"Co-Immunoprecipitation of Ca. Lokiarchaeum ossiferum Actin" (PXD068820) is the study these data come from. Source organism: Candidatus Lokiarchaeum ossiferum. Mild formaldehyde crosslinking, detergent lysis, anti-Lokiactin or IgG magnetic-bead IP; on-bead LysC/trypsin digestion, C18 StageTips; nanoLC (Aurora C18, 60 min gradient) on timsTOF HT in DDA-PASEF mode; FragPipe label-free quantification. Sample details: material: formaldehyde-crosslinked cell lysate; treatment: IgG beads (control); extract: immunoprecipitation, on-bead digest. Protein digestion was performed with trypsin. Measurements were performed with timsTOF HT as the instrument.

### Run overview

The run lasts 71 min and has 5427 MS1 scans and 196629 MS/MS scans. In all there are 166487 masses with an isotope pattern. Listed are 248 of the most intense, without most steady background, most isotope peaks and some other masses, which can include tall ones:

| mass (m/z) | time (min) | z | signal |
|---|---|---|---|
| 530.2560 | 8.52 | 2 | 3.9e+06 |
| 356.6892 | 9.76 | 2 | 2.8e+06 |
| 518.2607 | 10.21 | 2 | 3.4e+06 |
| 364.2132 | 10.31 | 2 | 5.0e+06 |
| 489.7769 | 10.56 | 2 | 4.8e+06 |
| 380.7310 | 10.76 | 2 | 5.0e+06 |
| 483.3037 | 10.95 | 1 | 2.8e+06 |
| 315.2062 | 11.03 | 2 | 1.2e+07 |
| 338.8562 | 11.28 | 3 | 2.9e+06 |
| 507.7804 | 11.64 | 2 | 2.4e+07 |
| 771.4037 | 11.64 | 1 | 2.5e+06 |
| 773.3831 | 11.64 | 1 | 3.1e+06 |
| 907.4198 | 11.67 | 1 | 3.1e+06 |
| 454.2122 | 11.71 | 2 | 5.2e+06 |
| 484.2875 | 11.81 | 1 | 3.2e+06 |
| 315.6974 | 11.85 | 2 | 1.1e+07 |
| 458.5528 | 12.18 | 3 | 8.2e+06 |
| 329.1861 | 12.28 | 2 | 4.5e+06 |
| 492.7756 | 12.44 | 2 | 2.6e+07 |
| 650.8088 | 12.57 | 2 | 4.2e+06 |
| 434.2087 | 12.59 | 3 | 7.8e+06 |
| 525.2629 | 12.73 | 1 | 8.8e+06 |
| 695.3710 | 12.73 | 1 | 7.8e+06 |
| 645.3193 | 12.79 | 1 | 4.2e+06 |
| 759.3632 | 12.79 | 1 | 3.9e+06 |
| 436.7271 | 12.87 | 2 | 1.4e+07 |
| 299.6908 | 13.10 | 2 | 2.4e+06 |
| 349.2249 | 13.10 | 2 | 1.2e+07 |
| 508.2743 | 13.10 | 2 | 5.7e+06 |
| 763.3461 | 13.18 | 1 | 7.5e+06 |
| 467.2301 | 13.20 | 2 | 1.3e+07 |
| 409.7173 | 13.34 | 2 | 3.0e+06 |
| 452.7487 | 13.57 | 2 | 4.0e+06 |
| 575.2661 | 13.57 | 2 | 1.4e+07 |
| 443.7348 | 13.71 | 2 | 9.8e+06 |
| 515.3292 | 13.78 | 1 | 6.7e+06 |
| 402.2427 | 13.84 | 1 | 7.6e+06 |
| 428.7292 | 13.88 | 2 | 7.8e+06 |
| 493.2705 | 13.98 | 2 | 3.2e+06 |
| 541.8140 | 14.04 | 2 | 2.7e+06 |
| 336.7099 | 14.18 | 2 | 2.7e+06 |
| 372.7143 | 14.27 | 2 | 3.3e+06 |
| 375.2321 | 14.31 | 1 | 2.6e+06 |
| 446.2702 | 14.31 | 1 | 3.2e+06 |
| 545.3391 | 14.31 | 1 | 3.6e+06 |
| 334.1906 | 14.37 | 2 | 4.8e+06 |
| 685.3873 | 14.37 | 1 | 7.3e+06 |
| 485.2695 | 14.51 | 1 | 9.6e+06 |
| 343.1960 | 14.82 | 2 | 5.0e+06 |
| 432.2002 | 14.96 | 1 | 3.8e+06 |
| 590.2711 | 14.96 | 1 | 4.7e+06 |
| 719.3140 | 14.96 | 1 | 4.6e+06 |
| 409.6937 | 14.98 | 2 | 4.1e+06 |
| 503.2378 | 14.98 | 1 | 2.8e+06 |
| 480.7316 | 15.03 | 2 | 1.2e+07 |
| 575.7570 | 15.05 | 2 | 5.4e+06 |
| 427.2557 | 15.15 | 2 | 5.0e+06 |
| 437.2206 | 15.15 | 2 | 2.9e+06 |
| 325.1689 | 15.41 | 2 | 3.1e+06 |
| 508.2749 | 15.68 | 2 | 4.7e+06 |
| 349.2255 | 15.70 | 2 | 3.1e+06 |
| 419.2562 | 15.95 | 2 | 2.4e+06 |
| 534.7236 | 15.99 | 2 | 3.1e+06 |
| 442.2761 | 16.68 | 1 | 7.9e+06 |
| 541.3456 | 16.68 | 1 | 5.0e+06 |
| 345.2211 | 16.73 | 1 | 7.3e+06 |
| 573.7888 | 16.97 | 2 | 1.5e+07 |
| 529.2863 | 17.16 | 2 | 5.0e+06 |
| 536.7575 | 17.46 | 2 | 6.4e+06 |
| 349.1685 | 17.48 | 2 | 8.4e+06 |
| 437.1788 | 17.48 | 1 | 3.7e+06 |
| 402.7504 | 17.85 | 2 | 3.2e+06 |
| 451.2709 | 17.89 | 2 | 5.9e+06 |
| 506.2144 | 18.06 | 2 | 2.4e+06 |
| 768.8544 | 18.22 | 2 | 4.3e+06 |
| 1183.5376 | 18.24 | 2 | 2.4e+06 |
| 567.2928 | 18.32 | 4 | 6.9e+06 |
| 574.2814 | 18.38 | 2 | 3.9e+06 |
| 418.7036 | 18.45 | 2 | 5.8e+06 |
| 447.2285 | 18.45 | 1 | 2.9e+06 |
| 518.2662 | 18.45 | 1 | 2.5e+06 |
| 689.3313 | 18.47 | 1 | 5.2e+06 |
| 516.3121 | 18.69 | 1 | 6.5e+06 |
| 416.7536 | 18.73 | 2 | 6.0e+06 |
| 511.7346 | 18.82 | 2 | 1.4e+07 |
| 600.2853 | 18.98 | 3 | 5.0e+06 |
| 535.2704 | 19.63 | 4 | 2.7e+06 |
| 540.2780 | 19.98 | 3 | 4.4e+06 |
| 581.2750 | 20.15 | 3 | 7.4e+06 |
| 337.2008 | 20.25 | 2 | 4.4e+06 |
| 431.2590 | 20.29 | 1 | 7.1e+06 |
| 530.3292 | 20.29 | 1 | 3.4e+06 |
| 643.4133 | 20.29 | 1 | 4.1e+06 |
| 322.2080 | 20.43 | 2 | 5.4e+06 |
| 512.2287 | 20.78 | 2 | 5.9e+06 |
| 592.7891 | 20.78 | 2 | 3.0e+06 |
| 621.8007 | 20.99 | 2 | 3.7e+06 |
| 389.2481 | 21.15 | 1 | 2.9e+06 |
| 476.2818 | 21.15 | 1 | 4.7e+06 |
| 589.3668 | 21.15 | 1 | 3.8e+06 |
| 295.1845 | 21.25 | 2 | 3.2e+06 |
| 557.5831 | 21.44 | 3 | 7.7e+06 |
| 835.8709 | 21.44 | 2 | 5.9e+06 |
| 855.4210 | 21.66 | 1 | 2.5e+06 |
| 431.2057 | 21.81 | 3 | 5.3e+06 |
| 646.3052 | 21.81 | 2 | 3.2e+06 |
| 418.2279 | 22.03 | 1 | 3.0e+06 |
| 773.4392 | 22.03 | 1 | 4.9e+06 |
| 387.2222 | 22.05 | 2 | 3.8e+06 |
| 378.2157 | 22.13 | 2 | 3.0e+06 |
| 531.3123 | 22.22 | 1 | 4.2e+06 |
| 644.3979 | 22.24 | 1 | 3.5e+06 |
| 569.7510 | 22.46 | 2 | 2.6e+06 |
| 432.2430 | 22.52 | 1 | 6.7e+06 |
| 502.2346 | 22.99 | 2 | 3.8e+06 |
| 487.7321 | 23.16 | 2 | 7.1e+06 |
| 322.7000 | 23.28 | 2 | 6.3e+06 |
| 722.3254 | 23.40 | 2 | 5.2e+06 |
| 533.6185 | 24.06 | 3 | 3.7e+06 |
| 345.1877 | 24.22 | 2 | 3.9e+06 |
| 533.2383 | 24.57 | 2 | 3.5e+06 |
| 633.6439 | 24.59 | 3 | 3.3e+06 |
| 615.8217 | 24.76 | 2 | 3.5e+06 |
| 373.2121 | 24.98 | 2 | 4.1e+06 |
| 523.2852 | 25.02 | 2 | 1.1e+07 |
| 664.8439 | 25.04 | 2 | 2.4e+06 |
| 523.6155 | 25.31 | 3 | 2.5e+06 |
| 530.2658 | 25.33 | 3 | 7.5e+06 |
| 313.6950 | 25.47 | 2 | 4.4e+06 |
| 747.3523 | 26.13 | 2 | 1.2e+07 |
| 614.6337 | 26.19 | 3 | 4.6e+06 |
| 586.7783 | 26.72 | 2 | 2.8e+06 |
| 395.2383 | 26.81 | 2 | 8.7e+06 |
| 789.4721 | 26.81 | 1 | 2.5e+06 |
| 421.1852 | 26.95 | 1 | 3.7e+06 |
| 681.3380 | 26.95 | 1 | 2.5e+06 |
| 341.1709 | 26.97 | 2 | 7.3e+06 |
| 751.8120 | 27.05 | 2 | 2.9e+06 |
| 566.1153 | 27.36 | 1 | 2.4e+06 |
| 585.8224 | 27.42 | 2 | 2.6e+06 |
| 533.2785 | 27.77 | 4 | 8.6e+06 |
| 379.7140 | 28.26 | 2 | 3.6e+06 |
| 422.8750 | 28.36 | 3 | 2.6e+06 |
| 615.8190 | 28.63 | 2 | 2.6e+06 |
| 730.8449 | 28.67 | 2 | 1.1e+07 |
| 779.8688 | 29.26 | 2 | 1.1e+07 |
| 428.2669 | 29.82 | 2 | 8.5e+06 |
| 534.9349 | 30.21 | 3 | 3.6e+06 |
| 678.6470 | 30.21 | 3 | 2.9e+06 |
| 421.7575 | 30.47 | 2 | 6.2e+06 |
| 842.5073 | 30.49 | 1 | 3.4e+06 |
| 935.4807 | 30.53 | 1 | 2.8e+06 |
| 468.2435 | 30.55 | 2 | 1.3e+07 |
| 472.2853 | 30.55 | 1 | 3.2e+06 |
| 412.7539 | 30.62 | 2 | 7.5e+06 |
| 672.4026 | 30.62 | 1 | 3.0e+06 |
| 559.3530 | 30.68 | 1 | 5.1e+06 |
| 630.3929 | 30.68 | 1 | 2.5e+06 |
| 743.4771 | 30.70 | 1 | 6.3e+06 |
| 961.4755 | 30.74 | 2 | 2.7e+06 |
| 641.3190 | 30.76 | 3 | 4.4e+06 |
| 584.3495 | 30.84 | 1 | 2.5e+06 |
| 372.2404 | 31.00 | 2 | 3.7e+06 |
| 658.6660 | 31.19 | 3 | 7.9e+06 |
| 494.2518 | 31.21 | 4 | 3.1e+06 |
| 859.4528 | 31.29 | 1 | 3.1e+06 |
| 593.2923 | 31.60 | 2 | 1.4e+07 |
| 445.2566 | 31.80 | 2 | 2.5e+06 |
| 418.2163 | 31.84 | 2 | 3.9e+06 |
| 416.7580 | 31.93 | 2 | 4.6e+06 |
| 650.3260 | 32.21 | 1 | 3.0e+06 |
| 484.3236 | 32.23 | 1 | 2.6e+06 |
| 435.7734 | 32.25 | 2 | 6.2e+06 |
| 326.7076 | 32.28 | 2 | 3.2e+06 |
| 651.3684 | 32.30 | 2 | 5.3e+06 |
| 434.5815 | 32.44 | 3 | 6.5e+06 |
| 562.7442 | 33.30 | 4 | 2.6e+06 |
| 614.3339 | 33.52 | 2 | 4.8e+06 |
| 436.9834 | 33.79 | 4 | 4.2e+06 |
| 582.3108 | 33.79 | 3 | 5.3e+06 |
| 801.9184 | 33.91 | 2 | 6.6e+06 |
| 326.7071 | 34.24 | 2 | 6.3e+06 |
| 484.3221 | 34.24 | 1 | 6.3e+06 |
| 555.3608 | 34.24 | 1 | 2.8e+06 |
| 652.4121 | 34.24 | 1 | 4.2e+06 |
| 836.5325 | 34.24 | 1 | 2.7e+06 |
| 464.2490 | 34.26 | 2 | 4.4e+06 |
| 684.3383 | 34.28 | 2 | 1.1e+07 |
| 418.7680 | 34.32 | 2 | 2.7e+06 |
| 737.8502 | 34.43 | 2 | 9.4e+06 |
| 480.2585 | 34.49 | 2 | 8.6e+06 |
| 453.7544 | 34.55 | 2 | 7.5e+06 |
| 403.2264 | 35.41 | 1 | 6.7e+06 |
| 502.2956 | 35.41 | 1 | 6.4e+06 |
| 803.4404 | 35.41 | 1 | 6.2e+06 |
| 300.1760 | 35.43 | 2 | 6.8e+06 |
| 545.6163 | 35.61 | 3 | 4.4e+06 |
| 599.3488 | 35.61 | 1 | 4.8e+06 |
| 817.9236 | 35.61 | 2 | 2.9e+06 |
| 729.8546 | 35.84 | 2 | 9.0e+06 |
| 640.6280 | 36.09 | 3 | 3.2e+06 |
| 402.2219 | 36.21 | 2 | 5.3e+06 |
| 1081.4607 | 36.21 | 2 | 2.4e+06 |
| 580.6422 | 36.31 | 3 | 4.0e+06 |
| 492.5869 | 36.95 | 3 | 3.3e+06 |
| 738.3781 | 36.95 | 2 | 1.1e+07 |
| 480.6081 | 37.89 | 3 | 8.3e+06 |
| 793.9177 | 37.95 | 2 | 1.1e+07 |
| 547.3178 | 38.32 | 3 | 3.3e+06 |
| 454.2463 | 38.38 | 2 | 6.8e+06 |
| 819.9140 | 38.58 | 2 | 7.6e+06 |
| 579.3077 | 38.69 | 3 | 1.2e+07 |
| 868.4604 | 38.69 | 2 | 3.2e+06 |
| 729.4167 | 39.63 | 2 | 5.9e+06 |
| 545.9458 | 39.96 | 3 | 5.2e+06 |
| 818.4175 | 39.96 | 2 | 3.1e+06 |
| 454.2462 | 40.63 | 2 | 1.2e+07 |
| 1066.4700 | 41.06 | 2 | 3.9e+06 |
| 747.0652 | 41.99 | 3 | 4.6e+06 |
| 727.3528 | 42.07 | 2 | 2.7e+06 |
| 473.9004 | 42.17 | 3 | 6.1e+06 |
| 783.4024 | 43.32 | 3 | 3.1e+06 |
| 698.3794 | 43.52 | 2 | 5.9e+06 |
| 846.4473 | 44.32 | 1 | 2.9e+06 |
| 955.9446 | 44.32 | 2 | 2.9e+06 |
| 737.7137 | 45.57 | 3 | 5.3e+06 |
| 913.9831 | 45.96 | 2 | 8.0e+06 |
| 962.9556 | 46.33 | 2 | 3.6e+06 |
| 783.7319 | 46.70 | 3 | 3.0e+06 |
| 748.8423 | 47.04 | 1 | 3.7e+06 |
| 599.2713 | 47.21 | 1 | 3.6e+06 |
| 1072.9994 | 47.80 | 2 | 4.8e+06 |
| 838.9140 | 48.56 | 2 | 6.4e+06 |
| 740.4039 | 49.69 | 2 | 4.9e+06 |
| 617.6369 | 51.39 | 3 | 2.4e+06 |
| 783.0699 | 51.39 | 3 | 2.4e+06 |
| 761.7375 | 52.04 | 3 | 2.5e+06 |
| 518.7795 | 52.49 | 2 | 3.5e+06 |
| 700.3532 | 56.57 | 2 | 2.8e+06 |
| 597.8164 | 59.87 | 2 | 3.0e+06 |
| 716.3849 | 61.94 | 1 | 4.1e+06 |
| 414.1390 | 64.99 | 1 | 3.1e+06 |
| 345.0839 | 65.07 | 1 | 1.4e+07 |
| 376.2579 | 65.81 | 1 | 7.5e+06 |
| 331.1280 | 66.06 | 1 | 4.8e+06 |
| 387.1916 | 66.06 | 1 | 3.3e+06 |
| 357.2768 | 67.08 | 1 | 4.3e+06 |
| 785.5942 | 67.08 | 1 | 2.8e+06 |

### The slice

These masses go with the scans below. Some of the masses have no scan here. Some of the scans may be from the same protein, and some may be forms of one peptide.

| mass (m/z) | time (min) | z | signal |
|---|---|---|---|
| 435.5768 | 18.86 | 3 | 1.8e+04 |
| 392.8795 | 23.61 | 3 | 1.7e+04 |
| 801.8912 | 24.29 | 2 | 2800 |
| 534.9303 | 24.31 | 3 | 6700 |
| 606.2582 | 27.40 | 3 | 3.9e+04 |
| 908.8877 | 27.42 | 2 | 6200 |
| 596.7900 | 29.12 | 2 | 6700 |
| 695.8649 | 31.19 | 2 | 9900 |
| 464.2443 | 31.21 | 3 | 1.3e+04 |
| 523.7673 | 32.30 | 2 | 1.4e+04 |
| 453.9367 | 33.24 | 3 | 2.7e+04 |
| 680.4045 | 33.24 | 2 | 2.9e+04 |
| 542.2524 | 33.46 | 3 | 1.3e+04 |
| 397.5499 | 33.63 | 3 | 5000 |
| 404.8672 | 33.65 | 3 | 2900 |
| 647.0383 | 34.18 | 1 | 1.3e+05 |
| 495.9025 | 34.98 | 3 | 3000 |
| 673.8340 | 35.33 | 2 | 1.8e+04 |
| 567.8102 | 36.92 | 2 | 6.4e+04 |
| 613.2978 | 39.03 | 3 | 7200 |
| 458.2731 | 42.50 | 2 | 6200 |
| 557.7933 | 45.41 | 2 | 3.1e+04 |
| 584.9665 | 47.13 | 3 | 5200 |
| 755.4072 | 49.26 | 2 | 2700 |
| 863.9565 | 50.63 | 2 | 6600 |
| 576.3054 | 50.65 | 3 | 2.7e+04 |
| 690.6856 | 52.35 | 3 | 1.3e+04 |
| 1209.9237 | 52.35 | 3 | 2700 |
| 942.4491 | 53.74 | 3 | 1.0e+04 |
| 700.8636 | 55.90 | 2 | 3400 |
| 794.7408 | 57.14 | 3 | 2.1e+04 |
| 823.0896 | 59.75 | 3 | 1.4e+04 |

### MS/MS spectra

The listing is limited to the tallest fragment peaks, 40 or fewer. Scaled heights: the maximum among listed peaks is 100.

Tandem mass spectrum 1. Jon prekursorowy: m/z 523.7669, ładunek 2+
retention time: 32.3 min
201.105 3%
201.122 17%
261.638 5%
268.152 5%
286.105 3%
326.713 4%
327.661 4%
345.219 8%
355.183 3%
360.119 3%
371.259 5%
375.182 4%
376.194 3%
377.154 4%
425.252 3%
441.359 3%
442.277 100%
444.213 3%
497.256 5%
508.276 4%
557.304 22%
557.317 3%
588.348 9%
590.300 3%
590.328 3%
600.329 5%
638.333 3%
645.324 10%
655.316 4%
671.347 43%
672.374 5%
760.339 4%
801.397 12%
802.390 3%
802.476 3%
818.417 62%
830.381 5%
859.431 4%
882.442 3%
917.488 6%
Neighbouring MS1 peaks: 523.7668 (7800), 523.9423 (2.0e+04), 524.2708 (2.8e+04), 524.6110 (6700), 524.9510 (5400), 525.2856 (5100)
What each peak is: y4 442.277 | y7 818.417 | y6 671.347 | y5 557.304 | a2 201.122 | y7-NH3 801.397 | y3 345.219 | y8 917.488 | y6-NH3^2 327.661 | y4-NH3 425.252
Peptide call: EVFNDPGLR [near certain]
Protein: 1-deoxy-D-xylulose-5-phosphate synthase (NEF87_004248, A0ABY6HWR4)

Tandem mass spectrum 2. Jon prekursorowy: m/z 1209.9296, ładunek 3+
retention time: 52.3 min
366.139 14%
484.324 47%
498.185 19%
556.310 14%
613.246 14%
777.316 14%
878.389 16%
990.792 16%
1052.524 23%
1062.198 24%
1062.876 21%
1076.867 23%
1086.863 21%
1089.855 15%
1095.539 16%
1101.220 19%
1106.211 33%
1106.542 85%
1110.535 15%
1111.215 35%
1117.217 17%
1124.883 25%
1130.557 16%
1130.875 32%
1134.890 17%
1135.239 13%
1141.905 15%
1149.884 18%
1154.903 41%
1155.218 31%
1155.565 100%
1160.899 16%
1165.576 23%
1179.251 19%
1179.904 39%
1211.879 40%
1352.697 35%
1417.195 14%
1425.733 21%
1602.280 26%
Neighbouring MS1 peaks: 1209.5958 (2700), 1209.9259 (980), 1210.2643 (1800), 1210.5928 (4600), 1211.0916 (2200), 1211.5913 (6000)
What each peak is: none made
Peptide call: no peptide assigned

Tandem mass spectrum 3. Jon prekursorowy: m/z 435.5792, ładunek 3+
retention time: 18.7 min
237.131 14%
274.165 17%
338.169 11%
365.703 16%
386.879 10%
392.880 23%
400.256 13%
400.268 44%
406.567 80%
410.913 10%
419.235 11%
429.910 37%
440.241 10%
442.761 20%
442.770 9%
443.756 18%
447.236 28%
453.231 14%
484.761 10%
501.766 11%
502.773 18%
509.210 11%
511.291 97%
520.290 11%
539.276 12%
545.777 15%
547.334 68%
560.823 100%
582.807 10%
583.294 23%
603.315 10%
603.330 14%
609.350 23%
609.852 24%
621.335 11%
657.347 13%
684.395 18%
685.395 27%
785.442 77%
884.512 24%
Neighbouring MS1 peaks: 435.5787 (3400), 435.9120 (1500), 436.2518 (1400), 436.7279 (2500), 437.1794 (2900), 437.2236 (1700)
What each peak is: y9^2 560.823 | y8^2 511.291 | y10^3 406.567 | y6 785.442 | y4 547.334 | y3 400.268 | p-NH3^3 429.910 | y7 884.512 | y10^2 iso1 609.852 | y10^2 609.350 | y7^2 442.761 | y8-NH3^2 502.773 | y5 684.395 | b8^2 453.231 | b6-H2O 603.330 | b6 621.335 | b5 520.290 | b9^2 501.766
Peptide call: SPVHVTHFPRK [near certain]
Protein: Asparagine--tRNA ligase (NEF87_004514, A0ABY6I088)

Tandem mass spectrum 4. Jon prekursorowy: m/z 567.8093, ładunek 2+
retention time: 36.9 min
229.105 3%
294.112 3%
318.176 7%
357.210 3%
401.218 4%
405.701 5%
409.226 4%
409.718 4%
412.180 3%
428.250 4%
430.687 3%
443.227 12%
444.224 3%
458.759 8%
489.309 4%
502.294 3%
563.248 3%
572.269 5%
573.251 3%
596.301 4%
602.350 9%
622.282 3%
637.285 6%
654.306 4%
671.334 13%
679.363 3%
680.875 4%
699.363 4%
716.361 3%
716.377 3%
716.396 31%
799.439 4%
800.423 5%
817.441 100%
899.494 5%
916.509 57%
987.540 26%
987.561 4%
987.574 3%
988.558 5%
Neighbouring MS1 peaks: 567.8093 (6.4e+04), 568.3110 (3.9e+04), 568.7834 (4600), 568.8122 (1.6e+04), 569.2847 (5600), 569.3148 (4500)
What each peak is: y7 817.441 | y8 916.509 | y6 716.396 | y9 987.540 | int. TNNL 443.227 | y5 602.350 | y8^2 458.759 | b3 318.176 | y7-NH3 800.423 | y8-NH3 899.494 | y6-NH3 699.363 | y7-H2O 799.439 | b4-H2O 401.218 | y7^2 409.226 | y3-H2O 357.210
Peptide call: FAVTNNLEVK [near certain]
Protein: 1-deoxy-D-xylulose-5-phosphate synthase (NEF87_004248, A0ABY6HWR4)

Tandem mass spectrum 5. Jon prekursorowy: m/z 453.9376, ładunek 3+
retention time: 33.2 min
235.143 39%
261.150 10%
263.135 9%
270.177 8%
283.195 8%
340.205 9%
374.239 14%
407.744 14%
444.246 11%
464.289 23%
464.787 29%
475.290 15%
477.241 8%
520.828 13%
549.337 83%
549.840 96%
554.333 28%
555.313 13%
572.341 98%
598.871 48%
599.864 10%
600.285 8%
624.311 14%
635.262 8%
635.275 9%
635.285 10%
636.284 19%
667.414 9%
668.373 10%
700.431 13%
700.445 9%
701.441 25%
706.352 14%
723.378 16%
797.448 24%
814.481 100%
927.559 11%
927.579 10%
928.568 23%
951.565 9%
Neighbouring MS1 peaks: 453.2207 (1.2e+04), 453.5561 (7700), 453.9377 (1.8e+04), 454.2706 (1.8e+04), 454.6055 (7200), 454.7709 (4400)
What each peak is: y7 814.481 | y5 572.341 | y10^2 iso1 549.840 | y10^2 549.337 | y11^2 598.871 | a2 235.143 | y5-H2O 554.333 | y7-NH3 797.448 | y8^2 464.289 | y4 475.290 | y7^2 407.744 | y3 374.239 | y6 700.431 | y5-NH3 555.313 | y9^2 520.828 | y8 927.559 | b2 263.135
Peptide call: YVGLINKPTLNK [near certain]
Protein: 1-deoxy-D-xylulose-5-phosphate synthase (NEF87_004248, A0ABY6HWR4)

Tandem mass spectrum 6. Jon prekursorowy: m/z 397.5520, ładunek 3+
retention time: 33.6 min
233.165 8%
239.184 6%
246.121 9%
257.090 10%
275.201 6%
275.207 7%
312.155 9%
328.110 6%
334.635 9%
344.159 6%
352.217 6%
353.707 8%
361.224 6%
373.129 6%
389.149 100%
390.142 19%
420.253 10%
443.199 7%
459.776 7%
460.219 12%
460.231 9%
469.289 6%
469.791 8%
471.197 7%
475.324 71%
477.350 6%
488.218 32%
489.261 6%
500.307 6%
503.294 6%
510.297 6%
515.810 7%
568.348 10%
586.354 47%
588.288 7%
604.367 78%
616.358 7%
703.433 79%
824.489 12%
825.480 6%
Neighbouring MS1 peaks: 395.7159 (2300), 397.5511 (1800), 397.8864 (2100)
What each peak is: b3 389.149 | y6 703.433 | y5 604.367 | y4 475.324 | y5-H2O 586.354 | b4 488.218 | a4 460.219 | y2 275.207 | y9^2 515.810 | y6^2 352.217
Peptide call: C[+57.0215]LDVVESLKK [near certain]
Protein: 1-deoxy-D-xylulose-5-phosphate synthase (NEF87_004248, A0ABY6HWR4)

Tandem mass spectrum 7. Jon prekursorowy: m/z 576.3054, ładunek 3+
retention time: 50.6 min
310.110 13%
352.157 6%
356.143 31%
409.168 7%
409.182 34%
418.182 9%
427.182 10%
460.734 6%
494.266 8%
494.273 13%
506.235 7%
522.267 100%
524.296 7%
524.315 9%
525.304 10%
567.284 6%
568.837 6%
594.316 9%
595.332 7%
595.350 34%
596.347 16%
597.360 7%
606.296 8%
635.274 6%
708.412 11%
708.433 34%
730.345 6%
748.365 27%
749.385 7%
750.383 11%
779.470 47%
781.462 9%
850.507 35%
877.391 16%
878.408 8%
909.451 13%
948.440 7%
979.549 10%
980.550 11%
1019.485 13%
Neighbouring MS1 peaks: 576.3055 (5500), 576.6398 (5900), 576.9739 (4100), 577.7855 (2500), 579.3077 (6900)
What each peak is: b5 522.267 | y7 779.470 | y8 850.507 | b4 409.182 | y5 595.350 | y6 708.433 | b7 748.365 | b8 877.391 | a5 494.273 | b10 1019.485 | b3 310.110 | y9 iso1 980.550 | y9 979.549 | int. PEEA 427.182 | y4 524.315 | y11-H2O^2 594.316 | b9 948.440 | b7-H2O 730.345
Peptide call: GHDVIPEEAAIAYLTK [near certain]
Protein: 1-deoxy-D-xylulose-5-phosphate synthase (NEF87_004248, A0ABY6HWR4)

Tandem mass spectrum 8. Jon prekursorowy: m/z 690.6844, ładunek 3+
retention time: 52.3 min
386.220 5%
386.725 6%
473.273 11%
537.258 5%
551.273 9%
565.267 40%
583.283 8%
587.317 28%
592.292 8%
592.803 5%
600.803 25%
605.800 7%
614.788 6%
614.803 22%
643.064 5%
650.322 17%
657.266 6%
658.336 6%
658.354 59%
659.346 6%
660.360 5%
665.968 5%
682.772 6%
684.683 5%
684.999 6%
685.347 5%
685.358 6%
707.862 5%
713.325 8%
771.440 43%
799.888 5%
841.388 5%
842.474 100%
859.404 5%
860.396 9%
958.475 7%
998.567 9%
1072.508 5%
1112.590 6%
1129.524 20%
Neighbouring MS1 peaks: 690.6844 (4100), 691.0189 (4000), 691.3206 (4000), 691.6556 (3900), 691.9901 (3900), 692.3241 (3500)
What each peak is: y8 842.474 | y6 658.354 | y7 771.440 | b10^2 565.267 | y5 587.317 | b11^2 614.803 | b10 1129.524 | b12^2 650.322 | y4 473.273 | y10 998.567 | b11-H2O^2 605.800 | y7^2 386.220 | p-H2O^3 684.683 | b7-H2O 841.388 | b9 1072.508
Peptide call: LGHMWSFVNGVALANPTQK [near certain]
Protein: 1-deoxy-D-xylulose-5-phosphate synthase (NEF87_004248, A0ABY6HWR4)

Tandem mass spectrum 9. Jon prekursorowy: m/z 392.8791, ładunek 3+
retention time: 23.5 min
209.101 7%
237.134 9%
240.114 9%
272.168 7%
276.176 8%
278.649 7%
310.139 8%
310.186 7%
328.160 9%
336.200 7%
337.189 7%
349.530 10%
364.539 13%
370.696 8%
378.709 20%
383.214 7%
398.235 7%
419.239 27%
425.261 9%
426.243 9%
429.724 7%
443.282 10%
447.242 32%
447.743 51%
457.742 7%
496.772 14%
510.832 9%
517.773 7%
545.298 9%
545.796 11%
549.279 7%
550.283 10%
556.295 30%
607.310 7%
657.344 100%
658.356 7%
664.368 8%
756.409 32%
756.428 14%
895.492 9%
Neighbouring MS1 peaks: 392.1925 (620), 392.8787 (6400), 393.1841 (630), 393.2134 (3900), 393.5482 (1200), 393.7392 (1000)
Compared with scan 3, the neutral mass is about 128.10 Da lighter. Moved by the same mass: that scan's y3 to 272.168 (y2 here), y4 to 419.239 (y3 here), y5 to 556.295 (y4 here), y6 to 657.344 (y5 here), y7 to 756.409 (y6 here).
What each peak is: y5 657.344 | y7^2 447.242 | y6 756.409 | y4 556.295 | y3 419.239 | y6^2 378.709 | y8^2 496.772 | y9^2 iso1 545.796 | int. VH 237.134 | y9^2 545.298 | b7-H2O^2 370.696 | y2 272.168 | int. VHV 336.200 | y4^2 278.649
Peptide call: SPVHVTHFPR [near certain]
Protein: Asparagine--tRNA ligase (NEF87_004514, A0ABY6I088)

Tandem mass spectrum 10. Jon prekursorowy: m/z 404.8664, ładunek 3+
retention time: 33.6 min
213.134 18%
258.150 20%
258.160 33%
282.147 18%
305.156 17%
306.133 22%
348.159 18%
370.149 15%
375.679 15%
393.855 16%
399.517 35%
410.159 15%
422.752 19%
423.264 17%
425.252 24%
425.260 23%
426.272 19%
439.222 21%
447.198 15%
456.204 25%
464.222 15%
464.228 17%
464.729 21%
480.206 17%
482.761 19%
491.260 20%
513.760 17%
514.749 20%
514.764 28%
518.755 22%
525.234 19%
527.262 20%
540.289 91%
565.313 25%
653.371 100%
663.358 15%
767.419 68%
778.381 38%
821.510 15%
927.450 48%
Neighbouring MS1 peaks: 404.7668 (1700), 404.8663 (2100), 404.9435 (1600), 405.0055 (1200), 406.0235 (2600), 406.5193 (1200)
What each peak is: y5 653.371 | y4 540.289 | y6 767.419 | y7 927.450 | a2 258.160 | y3 425.260 | y3^2 213.134 | y7^2 464.228 | y8^2 513.760
Peptide call: WVC[+57.0215]NLDHIR [near certain]
Protein: Asparagine--tRNA ligase (NEF87_004514, A0ABY6I088)

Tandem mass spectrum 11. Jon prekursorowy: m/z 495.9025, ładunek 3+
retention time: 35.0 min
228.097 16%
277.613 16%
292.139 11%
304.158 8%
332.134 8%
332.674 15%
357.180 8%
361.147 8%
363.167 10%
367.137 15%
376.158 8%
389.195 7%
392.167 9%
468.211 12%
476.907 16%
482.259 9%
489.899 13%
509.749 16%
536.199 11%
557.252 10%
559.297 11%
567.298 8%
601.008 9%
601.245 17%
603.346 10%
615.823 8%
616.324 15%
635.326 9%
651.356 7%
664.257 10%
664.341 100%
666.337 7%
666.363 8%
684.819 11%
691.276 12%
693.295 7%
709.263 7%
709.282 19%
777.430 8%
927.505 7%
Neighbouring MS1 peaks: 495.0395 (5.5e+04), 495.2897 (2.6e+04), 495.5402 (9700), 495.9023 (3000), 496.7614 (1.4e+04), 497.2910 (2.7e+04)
What each peak is: y6 664.341 | b5 709.282 | y6^2 332.674 | p-H2O^3 489.899 | b5-H2O 691.276 | b3 363.167 | b9^2 557.252 | y8^2 482.259 | y5 567.298 | y7 777.430 | int. PGHP 389.195
Peptide call: QAYC[+57.0215]WLPGHPEK [near certain]
Protein: 1-deoxy-D-xylulose-5-phosphate synthase (NEF87_004248, A0ABY6HWR4)

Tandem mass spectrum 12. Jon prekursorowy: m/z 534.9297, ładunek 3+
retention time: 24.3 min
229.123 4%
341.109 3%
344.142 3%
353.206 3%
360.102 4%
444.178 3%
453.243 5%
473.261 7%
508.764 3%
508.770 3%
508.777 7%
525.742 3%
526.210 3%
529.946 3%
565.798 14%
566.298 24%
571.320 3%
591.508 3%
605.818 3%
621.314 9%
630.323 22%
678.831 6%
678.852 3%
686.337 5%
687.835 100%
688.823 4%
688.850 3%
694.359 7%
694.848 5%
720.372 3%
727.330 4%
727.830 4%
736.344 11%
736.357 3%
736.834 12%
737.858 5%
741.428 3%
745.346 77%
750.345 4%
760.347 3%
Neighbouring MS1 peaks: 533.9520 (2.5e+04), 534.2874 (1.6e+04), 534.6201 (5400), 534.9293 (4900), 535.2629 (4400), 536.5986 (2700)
What each peak is: y12^2 687.835 | y13^2 745.346 | y11^2 630.323 | y10^2 565.798 | y13-NH3^2 736.834 | y13-H2O^2 736.344 | y11-H2O^2 621.314 | y9^2 508.777 | y8^2 473.261 | y12-H2O^2 678.831 | int. DDE 360.102 | b2 229.123 | b3 344.142
Peptide call: LDDENAEIRETAAR [very likely]
Protein: CN hydrolase domain-containing protein (NEF87_002976, A0ABY6HT45)

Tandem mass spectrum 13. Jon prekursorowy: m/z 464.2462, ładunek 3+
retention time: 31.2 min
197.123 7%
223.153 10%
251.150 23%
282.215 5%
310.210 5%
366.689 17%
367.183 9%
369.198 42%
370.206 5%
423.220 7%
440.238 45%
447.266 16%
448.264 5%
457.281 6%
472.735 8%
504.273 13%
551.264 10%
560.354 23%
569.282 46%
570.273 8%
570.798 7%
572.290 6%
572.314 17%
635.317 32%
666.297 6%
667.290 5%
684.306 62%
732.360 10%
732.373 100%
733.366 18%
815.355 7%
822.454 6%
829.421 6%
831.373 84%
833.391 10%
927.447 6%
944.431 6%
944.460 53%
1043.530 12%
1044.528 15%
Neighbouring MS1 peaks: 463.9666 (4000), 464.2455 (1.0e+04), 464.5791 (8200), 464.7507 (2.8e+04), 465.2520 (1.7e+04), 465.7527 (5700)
What each peak is: y7 831.373 | y6 684.306 | y8 944.460 | y5 569.282 | y4 440.238 | y3 369.198 | b2 251.150 | b5 560.354 | b4 447.266 | y9 iso1 1044.528 | y9 1043.530 | y5-H2O 551.264 | a2 223.153 | y8^2 472.735 | y10^2 570.798 | y6-H2O 666.297 | y8-NH3 927.447 | b7 822.454 | int. PVIF 457.281 | y6-NH3 667.290
Peptide call: IHPVIFDEAGHR [near certain]
Protein: 1-deoxy-D-xylulose-5-phosphate synthase (NEF87_004248, A0ABY6HWR4)

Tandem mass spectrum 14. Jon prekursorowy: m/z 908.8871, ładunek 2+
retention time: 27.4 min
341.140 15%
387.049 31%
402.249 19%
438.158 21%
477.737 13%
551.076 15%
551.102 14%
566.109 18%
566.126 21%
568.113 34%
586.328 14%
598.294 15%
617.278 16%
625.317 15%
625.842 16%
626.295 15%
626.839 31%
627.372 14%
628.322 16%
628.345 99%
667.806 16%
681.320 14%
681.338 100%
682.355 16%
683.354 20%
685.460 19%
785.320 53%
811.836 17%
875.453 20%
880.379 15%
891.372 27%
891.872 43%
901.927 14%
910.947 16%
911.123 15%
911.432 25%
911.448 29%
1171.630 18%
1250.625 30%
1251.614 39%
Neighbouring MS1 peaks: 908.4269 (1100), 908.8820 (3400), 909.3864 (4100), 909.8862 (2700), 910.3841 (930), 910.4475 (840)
What each peak is: y5 628.345 | b8 785.320 | y3 402.249 | y15^2 880.379
Peptide call: GHGMSSEVC[+57.0215]EDPENIR [very likely]
Protein: 1-deoxy-D-xylulose-5-phosphate synthase (NEF87_004248, A0ABY6HWR4)

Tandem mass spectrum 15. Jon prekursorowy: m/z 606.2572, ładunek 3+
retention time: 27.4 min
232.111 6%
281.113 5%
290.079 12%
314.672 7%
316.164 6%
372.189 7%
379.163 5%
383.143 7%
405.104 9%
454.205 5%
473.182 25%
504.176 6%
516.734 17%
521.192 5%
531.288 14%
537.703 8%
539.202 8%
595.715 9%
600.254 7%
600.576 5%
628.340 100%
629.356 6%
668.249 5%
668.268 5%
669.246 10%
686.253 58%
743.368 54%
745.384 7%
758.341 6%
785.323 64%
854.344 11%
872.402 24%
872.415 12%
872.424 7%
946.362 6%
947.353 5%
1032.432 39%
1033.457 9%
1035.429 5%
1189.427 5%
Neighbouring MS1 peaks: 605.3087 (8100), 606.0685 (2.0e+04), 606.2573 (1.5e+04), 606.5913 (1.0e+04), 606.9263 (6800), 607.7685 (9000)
What each peak is: y5 628.340 | b8 785.323 | b7 686.253 | y6 743.368 | y8 1032.432 | b9^2 473.182 | y8^2 516.734 | y4 531.288 | y7 872.415 | int. C[+57.0215]E 290.079 | int. C[+57.0215]ED 405.104 | b10^2 537.703 | b6-H2O 539.202 | y6^2 372.189 | y5^2 314.672 | p-H2O^3 600.254 | b4 383.143 | int. VC[+57.0215]ED 504.176 | p-NH3^3 600.576 | b11 1189.427 | b7-H2O 668.249
Peptide call: GHGMSSEVC[+57.0215]EDPENIR [very likely]
Protein: 1-deoxy-D-xylulose-5-phosphate synthase (NEF87_004248, A0ABY6HWR4)

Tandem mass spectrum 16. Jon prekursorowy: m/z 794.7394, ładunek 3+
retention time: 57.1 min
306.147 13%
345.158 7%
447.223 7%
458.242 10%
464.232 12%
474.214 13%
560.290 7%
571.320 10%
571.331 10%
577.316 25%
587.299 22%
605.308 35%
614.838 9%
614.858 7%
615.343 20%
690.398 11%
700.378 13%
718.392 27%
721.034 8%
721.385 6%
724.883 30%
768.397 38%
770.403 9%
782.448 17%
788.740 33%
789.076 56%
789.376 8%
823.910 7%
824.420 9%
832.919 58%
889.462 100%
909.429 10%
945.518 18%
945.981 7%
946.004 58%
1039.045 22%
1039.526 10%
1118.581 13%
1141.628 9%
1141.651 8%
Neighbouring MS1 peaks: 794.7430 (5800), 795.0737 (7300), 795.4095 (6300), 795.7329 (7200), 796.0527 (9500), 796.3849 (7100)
What each peak is: y16^2 889.462 | y15^2 832.919 | y17^2 946.004 | p-NH3^3 789.076 | y14^2 768.397 | b5 605.308 | p-H2O^3 788.740 | y13^2 724.883 | b6 718.392 | a5 577.316 | y18^2 1039.045 | b5-H2O 587.299 | y8 945.518 | y7 782.448 | b6-H2O 700.378 | b4-H2O 474.214 | b3 306.147 | a6 690.398 | y10^2 571.320 | int. GTWL 458.242 | y11^2 614.838 | y10 1141.628 | int. YSPV 447.223 | y15-H2O^2 823.910 | int. GTW 345.158
Peptide call: FGTWLLESGYSPVYQHLGVTK [near certain]
Protein: 1-deoxy-D-xylulose-5-phosphate synthase (NEF87_004248, A0ABY6HWR4)

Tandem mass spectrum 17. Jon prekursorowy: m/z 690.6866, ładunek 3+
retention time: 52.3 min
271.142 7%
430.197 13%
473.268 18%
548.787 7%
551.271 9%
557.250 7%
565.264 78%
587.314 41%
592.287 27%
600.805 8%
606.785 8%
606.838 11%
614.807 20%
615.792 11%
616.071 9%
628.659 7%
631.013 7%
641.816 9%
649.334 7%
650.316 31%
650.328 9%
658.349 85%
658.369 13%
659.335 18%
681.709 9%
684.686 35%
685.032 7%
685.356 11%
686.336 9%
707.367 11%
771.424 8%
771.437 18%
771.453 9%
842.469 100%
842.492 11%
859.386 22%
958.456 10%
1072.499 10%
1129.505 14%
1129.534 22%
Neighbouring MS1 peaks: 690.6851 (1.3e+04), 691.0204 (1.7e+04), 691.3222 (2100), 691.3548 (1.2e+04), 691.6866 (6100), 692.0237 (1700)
The same precursor as scan 8 and at about the same time. The peaks in common include that scan's b10^2, b11^2, b12^2, y4, y5, y6, y7 and y8.
What each peak is: y8 842.469 | y6 658.349 | b10^2 565.264 | y5 587.314 | p-H2O^3 684.686 | b12^2 650.316 | b10 1129.534 | b7 859.386 | b11^2 614.807 | y4 473.268 | y7 771.437 | b7^2 430.197 | b9 1072.499 | b8 958.456
Peptide call: LGHMWSFVNGVALANPTQK [near certain]
Protein: 1-deoxy-D-xylulose-5-phosphate synthase (NEF87_004248, A0ABY6HWR4)

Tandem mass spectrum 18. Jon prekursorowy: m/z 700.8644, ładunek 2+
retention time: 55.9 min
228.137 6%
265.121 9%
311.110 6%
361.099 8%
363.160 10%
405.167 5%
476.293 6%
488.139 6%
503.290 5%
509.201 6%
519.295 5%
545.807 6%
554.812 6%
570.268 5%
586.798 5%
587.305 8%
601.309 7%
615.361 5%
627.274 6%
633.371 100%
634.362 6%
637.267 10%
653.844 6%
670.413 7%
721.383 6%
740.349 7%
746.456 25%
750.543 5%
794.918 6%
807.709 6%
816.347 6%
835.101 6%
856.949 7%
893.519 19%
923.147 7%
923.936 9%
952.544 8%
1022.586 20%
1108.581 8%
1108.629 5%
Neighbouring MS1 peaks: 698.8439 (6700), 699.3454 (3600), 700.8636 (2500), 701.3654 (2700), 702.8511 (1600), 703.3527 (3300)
What each peak is: y5 633.371 | y6 746.456 | y7 893.519 | b5-H2O 637.267 | a2 265.121 | y9^2 554.812 | y9-H2O^2 545.807 | y5-H2O 615.361 | y4-NH3 519.295
Peptide call: EYSQFIPFITR [very likely]
Protein: CN hydrolase domain-containing protein (NEF87_002976, A0ABY6HT45)

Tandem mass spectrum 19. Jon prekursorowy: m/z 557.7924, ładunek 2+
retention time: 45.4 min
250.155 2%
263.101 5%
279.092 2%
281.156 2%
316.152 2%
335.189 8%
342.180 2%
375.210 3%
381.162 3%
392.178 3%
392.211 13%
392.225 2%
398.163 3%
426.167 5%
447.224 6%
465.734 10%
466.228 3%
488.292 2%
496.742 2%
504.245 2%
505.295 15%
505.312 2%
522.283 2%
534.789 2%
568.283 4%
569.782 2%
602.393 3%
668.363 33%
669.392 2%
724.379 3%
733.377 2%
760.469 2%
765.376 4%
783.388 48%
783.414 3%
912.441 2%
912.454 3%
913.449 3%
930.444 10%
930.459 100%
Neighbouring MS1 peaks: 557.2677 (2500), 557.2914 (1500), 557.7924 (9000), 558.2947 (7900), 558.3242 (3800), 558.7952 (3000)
What each peak is: y8 930.459 | y7 783.388 | y6 668.363 | y5 505.295 | y4 392.211 | y8^2 465.734 | y3 335.189 | b4 447.224 | int. FDY 426.167 | int. FD 263.101 | y7-H2O 765.376 | int. DYL 392.178 | y8-H2O 912.441 | y9^2 522.283
Peptide call: AIFDYLGSTK [near certain]
Protein: 1-deoxy-D-xylulose-5-phosphate synthase (NEF87_004248, A0ABY6HWR4)

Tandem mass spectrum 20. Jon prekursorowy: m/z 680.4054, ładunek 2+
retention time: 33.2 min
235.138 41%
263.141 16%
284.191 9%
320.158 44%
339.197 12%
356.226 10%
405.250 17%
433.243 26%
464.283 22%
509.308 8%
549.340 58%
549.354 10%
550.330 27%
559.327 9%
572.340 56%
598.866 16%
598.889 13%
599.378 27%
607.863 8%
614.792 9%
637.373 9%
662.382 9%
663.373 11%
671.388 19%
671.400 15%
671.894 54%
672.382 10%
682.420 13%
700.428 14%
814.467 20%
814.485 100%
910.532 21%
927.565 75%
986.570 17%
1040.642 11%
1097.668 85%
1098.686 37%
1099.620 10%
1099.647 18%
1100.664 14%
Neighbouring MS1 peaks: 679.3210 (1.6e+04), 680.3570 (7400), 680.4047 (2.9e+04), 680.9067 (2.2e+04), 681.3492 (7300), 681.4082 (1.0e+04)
Same neutral mass as scan 5, in a different charge state and at about the same time. Shared peaks include that scan's b2, y5, y6, y7, y8, y8^2, y10^2 and y11^2.
What each peak is: y7 814.485 | y10 1097.668 | y8 927.565 | y10^2 549.340 | y5 572.340 | p-NH3^2 671.894 | b3 320.158 | b10^2 550.330 | b4 433.243 | y8^2 464.283 | y8-NH3 910.532 | b10 1099.647 | a4 405.250 | b9 986.570 | b2 263.141 | y11^2 598.866 | p-H2O^2 671.400 | y6 700.428 | y6-H2O 682.420 | y9 1040.642 | y3-H2O 356.226
Peptide call: YVGLINKPTLNK [near certain]
Protein: 1-deoxy-D-xylulose-5-phosphate synthase (NEF87_004248, A0ABY6HWR4)

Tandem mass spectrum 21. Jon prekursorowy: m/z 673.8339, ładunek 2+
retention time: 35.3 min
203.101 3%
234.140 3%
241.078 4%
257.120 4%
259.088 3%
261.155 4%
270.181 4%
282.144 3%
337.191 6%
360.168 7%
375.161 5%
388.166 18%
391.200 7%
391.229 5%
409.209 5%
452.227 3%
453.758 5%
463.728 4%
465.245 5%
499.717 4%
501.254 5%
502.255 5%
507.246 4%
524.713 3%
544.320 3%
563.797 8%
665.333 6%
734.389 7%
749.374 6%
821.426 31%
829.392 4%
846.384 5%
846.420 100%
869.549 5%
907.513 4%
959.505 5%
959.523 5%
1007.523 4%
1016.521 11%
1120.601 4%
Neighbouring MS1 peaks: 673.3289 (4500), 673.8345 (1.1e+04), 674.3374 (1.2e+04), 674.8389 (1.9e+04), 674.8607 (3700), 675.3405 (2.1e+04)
What each peak is: y8 846.420 | b4 388.166 | y10 1016.521 | y11-H2O^2 563.797 | a4 360.168 | p-NH3^2 665.333 | y7 749.374 | y9 959.505 | b5 501.254 | y8-NH3 829.392
Peptide call: MAQGIPGIEDTSK [very likely]
Protein: 1-deoxy-D-xylulose-5-phosphate synthase (NEF87_004248, A0ABY6HWR4)

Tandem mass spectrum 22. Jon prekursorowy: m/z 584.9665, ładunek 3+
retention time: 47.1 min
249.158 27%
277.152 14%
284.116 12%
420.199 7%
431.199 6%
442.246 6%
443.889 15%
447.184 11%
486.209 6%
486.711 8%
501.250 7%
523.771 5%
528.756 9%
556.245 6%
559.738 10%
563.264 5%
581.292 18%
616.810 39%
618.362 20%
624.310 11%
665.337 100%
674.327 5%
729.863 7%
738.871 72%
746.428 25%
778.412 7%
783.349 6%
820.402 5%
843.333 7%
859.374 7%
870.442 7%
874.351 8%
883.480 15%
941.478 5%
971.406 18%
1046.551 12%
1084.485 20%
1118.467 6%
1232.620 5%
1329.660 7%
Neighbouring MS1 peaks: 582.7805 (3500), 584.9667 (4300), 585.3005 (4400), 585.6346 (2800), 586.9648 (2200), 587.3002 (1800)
What each peak is: y12^2 665.337 | y13^2 738.871 | y11^2 616.810 | a2 249.158 | y7 746.428 | y6 618.362 | y10^2 581.292 | y8 883.480 | b2 277.152 | y9 1046.551 | y13-H2O^2 729.863 | y12 1329.660 | y8^2 442.246 | y9^2 523.771 | y14^2 820.402 | y11 1232.620
Peptide call: LYFPADYHQMGAIVK [near certain]
Protein: 1-deoxy-D-xylulose-5-phosphate synthase (NEF87_004248, A0ABY6HWR4)

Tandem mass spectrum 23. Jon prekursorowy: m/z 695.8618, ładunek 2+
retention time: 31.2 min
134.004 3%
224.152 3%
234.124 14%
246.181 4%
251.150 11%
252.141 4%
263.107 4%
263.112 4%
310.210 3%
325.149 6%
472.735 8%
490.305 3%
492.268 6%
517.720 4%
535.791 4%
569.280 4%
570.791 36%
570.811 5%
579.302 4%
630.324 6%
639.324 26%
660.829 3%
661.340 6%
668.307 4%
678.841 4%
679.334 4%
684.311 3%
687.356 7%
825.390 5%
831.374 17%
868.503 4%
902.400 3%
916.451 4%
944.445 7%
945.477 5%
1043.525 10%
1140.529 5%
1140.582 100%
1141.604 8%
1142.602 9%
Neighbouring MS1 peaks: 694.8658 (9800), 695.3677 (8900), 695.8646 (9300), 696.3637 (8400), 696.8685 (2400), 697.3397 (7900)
Same neutral mass as scan 13, at another charge and at about the same time. The peaks in common include scan 13's b2, y5, y6, y7, y8^2, y9 and y10^2.
What each peak is: y10 1140.582 | y10^2 570.791 | y11^2 639.324 | y7 831.374 | b2 251.150 | y9 1043.525 | y8^2 472.735 | p-NH3^2 687.356 | y11-H2O^2 630.324 | y5 569.280 | int. PVI 310.210 | y6 684.311
Peptide call: IHPVIFDEAGHR [near certain]
Protein: 1-deoxy-D-xylulose-5-phosphate synthase (NEF87_004248, A0ABY6HWR4)

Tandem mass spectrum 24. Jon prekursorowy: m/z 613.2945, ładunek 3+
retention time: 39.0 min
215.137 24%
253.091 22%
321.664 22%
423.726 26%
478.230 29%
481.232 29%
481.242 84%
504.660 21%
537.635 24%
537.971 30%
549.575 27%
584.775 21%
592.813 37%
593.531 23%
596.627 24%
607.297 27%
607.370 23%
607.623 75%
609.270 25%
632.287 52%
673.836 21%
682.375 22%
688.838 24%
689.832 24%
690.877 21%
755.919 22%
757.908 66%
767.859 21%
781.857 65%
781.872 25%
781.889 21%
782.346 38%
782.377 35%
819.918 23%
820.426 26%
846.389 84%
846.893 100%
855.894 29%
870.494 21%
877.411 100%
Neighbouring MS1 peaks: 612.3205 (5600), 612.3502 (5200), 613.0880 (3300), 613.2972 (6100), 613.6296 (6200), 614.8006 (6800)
What each peak is: b13^2 iso1 846.893 | b7 877.411 | b13^2 846.389 | y7^2 481.242 | p-NH3^3 607.623 | b10^2 632.287 | b12^2 iso1 782.377 | p-H2O^3 607.297 | y6^2 423.726 | b12^2 781.872 | b11^2 688.838 | y12-H2O^2 767.859
Peptide call: RESFIEDDRDLWEK [very likely]
Protein: CN hydrolase domain-containing protein (NEF87_002976, A0ABY6HT45)

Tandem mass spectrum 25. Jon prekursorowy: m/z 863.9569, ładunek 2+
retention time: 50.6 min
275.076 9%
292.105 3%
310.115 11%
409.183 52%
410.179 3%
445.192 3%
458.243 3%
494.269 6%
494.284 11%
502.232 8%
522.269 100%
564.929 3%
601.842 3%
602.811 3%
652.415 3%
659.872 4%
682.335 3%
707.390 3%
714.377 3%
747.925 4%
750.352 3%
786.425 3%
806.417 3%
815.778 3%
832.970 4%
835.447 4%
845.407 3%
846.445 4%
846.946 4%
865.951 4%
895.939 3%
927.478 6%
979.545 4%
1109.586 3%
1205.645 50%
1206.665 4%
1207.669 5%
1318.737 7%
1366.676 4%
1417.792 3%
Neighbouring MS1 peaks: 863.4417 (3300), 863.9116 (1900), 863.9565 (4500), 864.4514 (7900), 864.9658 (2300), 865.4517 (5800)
Same neutral mass as scan 7, in a different charge state and at about the same time. Shared peaks include scan 7's b3, b4, b5 and y9.
What each peak is: b5 522.269 | b4 409.183 | y11 1205.645 | b3 310.115 | y12 1318.737 | y15^2 835.447 | y9 979.545 | b13 1366.676 | y12^2 659.872 | b3-H2O 292.105 | y13 1417.792
Peptide call: GHDVIPEEAAIAYLTK [very likely]
Protein: 1-deoxy-D-xylulose-5-phosphate synthase (NEF87_004248, A0ABY6HWR4)

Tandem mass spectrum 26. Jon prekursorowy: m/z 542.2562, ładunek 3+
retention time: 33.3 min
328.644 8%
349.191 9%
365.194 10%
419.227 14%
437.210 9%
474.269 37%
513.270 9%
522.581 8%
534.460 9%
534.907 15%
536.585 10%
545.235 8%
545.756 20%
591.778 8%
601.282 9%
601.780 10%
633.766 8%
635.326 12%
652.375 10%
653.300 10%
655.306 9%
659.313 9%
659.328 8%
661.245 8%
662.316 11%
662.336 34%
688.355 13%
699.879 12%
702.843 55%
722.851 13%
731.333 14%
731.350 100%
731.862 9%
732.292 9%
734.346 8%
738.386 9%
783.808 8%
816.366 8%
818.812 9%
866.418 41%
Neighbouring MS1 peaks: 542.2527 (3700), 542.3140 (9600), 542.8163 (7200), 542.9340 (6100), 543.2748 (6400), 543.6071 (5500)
What each peak is: y14^2 731.350 | y13^2 702.843 | y8 866.418 | y4 474.269 | y6 662.336 | y10^2 545.756 | int. VQH 365.194 | p-NH3^3 536.585 | y11-NH3^2 iso1 601.780 | y11-NH3^2 601.282 | b8 816.366 | y12^2 659.328
Peptide call: YGSVQHSGFGMGIER [near certain]
Protein: Asparagine--tRNA ligase (NEF87_004514, A0ABY6I088)

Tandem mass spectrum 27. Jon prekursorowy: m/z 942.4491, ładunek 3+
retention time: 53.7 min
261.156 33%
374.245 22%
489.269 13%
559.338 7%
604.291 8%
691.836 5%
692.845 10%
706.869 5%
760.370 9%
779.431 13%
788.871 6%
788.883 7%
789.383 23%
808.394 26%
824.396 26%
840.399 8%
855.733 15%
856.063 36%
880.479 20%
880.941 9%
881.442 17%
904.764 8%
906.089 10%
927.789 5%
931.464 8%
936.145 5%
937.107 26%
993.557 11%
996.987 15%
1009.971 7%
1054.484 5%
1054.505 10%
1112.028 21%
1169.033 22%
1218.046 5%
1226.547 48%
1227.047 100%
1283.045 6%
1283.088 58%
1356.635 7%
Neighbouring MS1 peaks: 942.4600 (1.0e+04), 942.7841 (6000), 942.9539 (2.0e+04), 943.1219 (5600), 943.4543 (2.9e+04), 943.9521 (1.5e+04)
What each peak is: y22^2 iso1 1227.047 | y23^2 1283.088 | y22^2 1226.547 | y23^3 iso1 856.063 | b2 261.156 | y15^2 824.396 | y7 808.394 | y21^2 1169.033 | b3 374.245 | y16^2 iso1 881.442 | y23^3 855.733 | y18^2 996.987 | b4 489.269 | y19^2 1054.505 | y13^2 760.370 | y16^2 880.941 | y17^2 931.464 | b5 604.291 | y14^2 788.883 | y24^2 1356.635 | y12^2 691.836 | y22-NH3^2 1218.046
Peptide call: LFIDDNDMTIAGHPSNYLAGYNIDR [near certain]
Protein: 1-deoxy-D-xylulose-5-phosphate synthase (NEF87_004248, A0ABY6HWR4)

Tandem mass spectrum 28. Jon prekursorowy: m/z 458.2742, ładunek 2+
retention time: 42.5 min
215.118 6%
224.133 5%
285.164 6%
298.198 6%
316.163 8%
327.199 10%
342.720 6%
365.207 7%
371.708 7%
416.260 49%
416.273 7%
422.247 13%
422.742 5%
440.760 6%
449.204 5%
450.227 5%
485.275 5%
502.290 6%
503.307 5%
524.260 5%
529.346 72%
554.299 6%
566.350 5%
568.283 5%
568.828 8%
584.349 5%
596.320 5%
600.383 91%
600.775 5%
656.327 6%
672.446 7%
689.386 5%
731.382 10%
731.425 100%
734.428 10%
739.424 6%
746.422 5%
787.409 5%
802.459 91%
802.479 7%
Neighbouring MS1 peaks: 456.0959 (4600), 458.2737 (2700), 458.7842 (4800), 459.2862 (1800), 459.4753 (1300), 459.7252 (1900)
What each peak is: y7 731.425 | y8 802.459 | y6 600.383 | y5 529.346 | y4 416.260
Peptide call: IAMAIALGR [near certain]
Protein: CN hydrolase domain-containing protein (NEF87_002976, A0ABY6HT45)

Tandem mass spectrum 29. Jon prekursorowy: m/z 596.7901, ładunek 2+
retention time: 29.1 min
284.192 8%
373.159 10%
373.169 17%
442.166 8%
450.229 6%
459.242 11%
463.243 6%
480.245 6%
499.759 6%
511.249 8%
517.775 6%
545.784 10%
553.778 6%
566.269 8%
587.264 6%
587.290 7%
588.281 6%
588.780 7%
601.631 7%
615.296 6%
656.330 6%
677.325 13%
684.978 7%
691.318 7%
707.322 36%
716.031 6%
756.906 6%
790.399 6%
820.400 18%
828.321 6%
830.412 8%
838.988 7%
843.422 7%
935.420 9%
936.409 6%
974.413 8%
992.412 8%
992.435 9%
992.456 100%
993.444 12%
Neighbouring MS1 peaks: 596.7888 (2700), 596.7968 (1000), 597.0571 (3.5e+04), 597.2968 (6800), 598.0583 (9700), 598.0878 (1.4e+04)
What each peak is: y10 992.456 | y7 707.322 | y8 820.400 | b4 373.169 | y9 935.420 | p-NH3^2 iso1 588.780 | y5 463.243 | b6 615.296 | p-NH3^2 588.281
Peptide call: SLGDLEDSAASK [near certain]
Protein: CN hydrolase domain-containing protein (NEF87_002976, A0ABY6HT45)

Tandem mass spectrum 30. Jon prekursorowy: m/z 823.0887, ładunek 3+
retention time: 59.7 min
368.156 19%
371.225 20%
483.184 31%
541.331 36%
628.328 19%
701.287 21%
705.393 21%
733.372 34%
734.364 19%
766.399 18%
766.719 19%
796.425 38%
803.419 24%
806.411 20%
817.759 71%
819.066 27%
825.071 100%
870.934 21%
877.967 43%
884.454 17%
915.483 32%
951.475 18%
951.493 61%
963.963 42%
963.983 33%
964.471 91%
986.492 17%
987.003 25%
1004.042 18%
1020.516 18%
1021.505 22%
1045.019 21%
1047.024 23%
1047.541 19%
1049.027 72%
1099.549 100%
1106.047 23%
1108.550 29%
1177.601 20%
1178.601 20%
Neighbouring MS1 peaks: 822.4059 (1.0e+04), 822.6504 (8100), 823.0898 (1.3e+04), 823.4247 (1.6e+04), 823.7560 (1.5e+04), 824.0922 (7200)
What each peak is: y19^2 1099.549 | y16^2 iso1 964.471 | y18^2 1049.027 | y16^2 963.963 | b6 541.331 | y13-H2O^2 733.372 | y8-H2O 915.483 | y15^2 870.934 | y6 705.393 | b4 371.225 | y21^2 1177.601 | y14^2 806.411 | y11^2 628.328 | y17^2 1020.516
Peptide call: LGVTGLWEQIDHQGLDPYNIAK [very likely]
Protein: 1-deoxy-D-xylulose-5-phosphate synthase (NEF87_004248, A0ABY6HWR4)

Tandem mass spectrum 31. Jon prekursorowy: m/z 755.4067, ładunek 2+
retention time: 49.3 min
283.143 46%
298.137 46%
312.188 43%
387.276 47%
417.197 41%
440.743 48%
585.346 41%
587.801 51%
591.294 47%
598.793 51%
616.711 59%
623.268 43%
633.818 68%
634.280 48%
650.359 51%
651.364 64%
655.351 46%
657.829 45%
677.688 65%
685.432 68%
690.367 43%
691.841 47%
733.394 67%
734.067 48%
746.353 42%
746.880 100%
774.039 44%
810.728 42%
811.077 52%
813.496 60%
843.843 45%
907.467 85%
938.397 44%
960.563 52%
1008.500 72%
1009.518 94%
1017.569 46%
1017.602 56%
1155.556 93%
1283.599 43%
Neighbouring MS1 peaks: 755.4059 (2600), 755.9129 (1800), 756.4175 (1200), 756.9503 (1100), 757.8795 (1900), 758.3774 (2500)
What each peak is: p-NH3^2 746.880 | y9 1155.556 | y7 907.467 | y8 1008.500 | y10-NH3^2 633.818 | y5 650.359 | b5-H2O 585.346
Peptide call: ILQFTQESIQFR [very likely]
Protein: CN hydrolase domain-containing protein (NEF87_002976, A0ABY6HT45)

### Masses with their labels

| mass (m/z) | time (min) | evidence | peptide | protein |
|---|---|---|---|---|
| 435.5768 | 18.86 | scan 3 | SPVHVTHFPRK | Asparagine--tRNA ligase (A0ABY6I088) |
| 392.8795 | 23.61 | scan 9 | SPVHVTHFPR | Asparagine--tRNA ligase (A0ABY6I088) |
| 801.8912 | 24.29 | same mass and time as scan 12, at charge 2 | LDDENAEIRETAAR | CN hydrolase domain-containing protein (A0ABY6HT45) |
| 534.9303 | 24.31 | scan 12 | LDDENAEIRETAAR | CN hydrolase domain-containing protein (A0ABY6HT45) |
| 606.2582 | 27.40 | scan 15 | GHGMSSEVC[+57.0215]EDPENIR | 1-deoxy-D-xylulose-5-phosphate synthase (A0ABY6HWR4) |
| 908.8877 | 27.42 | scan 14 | GHGMSSEVC[+57.0215]EDPENIR | 1-deoxy-D-xylulose-5-phosphate synthase (A0ABY6HWR4) |
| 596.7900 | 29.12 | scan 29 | SLGDLEDSAASK | CN hydrolase domain-containing protein (A0ABY6HT45) |
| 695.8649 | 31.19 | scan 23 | IHPVIFDEAGHR | 1-deoxy-D-xylulose-5-phosphate synthase (A0ABY6HWR4) |
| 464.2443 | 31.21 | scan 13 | IHPVIFDEAGHR | 1-deoxy-D-xylulose-5-phosphate synthase (A0ABY6HWR4) |
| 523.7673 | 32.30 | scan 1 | EVFNDPGLR | 1-deoxy-D-xylulose-5-phosphate synthase (A0ABY6HWR4) |
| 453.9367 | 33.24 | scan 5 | YVGLINKPTLNK | 1-deoxy-D-xylulose-5-phosphate synthase (A0ABY6HWR4) |
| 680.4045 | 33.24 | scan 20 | YVGLINKPTLNK | 1-deoxy-D-xylulose-5-phosphate synthase (A0ABY6HWR4) |
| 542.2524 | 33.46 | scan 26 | YGSVQHSGFGMGIER | Asparagine--tRNA ligase (A0ABY6I088) |
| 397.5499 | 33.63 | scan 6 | C[+57.0215]LDVVESLKK | 1-deoxy-D-xylulose-5-phosphate synthase (A0ABY6HWR4) |
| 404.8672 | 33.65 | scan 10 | WVC[+57.0215]NLDHIR | Asparagine--tRNA ligase (A0ABY6I088) |
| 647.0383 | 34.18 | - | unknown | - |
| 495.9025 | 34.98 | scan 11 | QAYC[+57.0215]WLPGHPEK | 1-deoxy-D-xylulose-5-phosphate synthase (A0ABY6HWR4) |
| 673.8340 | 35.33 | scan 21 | MAQGIPGIEDTSK | 1-deoxy-D-xylulose-5-phosphate synthase (A0ABY6HWR4) |
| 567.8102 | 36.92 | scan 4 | FAVTNNLEVK | 1-deoxy-D-xylulose-5-phosphate synthase (A0ABY6HWR4) |
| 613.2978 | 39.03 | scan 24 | RESFIEDDRDLWEK | CN hydrolase domain-containing protein (A0ABY6HT45) |
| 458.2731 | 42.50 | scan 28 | IAMAIALGR | CN hydrolase domain-containing protein (A0ABY6HT45) |
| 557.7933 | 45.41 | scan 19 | AIFDYLGSTK | 1-deoxy-D-xylulose-5-phosphate synthase (A0ABY6HWR4) |
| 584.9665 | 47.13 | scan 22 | LYFPADYHQMGAIVK | 1-deoxy-D-xylulose-5-phosphate synthase (A0ABY6HWR4) |
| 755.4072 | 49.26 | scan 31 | ILQFTQESIQFR | CN hydrolase domain-containing protein (A0ABY6HT45) |
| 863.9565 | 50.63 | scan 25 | GHDVIPEEAAIAYLTK | 1-deoxy-D-xylulose-5-phosphate synthase (A0ABY6HWR4) |
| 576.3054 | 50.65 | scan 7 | GHDVIPEEAAIAYLTK | 1-deoxy-D-xylulose-5-phosphate synthase (A0ABY6HWR4) |
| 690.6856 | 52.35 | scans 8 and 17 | LGHMWSFVNGVALANPTQK | 1-deoxy-D-xylulose-5-phosphate synthase (A0ABY6HWR4) |
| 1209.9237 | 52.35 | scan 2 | unknown | - |
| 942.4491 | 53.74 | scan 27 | LFIDDNDMTIAGHPSNYLAGYNIDR | 1-deoxy-D-xylulose-5-phosphate synthase (A0ABY6HWR4) |
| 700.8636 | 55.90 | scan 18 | EYSQFIPFITR | CN hydrolase domain-containing protein (A0ABY6HT45) |
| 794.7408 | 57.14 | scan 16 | FGTWLLESGYSPVYQHLGVTK | 1-deoxy-D-xylulose-5-phosphate synthase (A0ABY6HWR4) |
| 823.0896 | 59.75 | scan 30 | LGVTGLWEQIDHQGLDPYNIAK | 1-deoxy-D-xylulose-5-phosphate synthase (A0ABY6HWR4) |

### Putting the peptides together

- Scans 1, 4, 5, 6, 7, 8, 11, 13, 14, 15, 16, 17, 19, 20, 21, 22, 23, 25, 27 and 30: 15 peptides of 1-deoxy-D-xylulose-5-phosphate synthase (NEF87_004248, A0ABY6HWR4). These scans cover residues 84-95, 119-130, 143-161, 182-216, 220-235, 259-287, 305-314, 456-479, 534-543, 547-558 and 589-631 of its 655 residues.
- Scans 3, 9, 10 and 26: 4 peptides of Asparagine--tRNA ligase (NEF87_004514, A0ABY6I088). These scans cover residues 319-329, 393-407 and 411-419 of its 433 residues.
- Scans 12, 18, 24, 28, 29 and 31: 6 peptides of CN hydrolase domain-containing protein (NEF87_002976, A0ABY6HT45). These scans cover residues 265-278, 310-321, 337-345, 648-661, 677-688 and 814-824 of its 907 residues.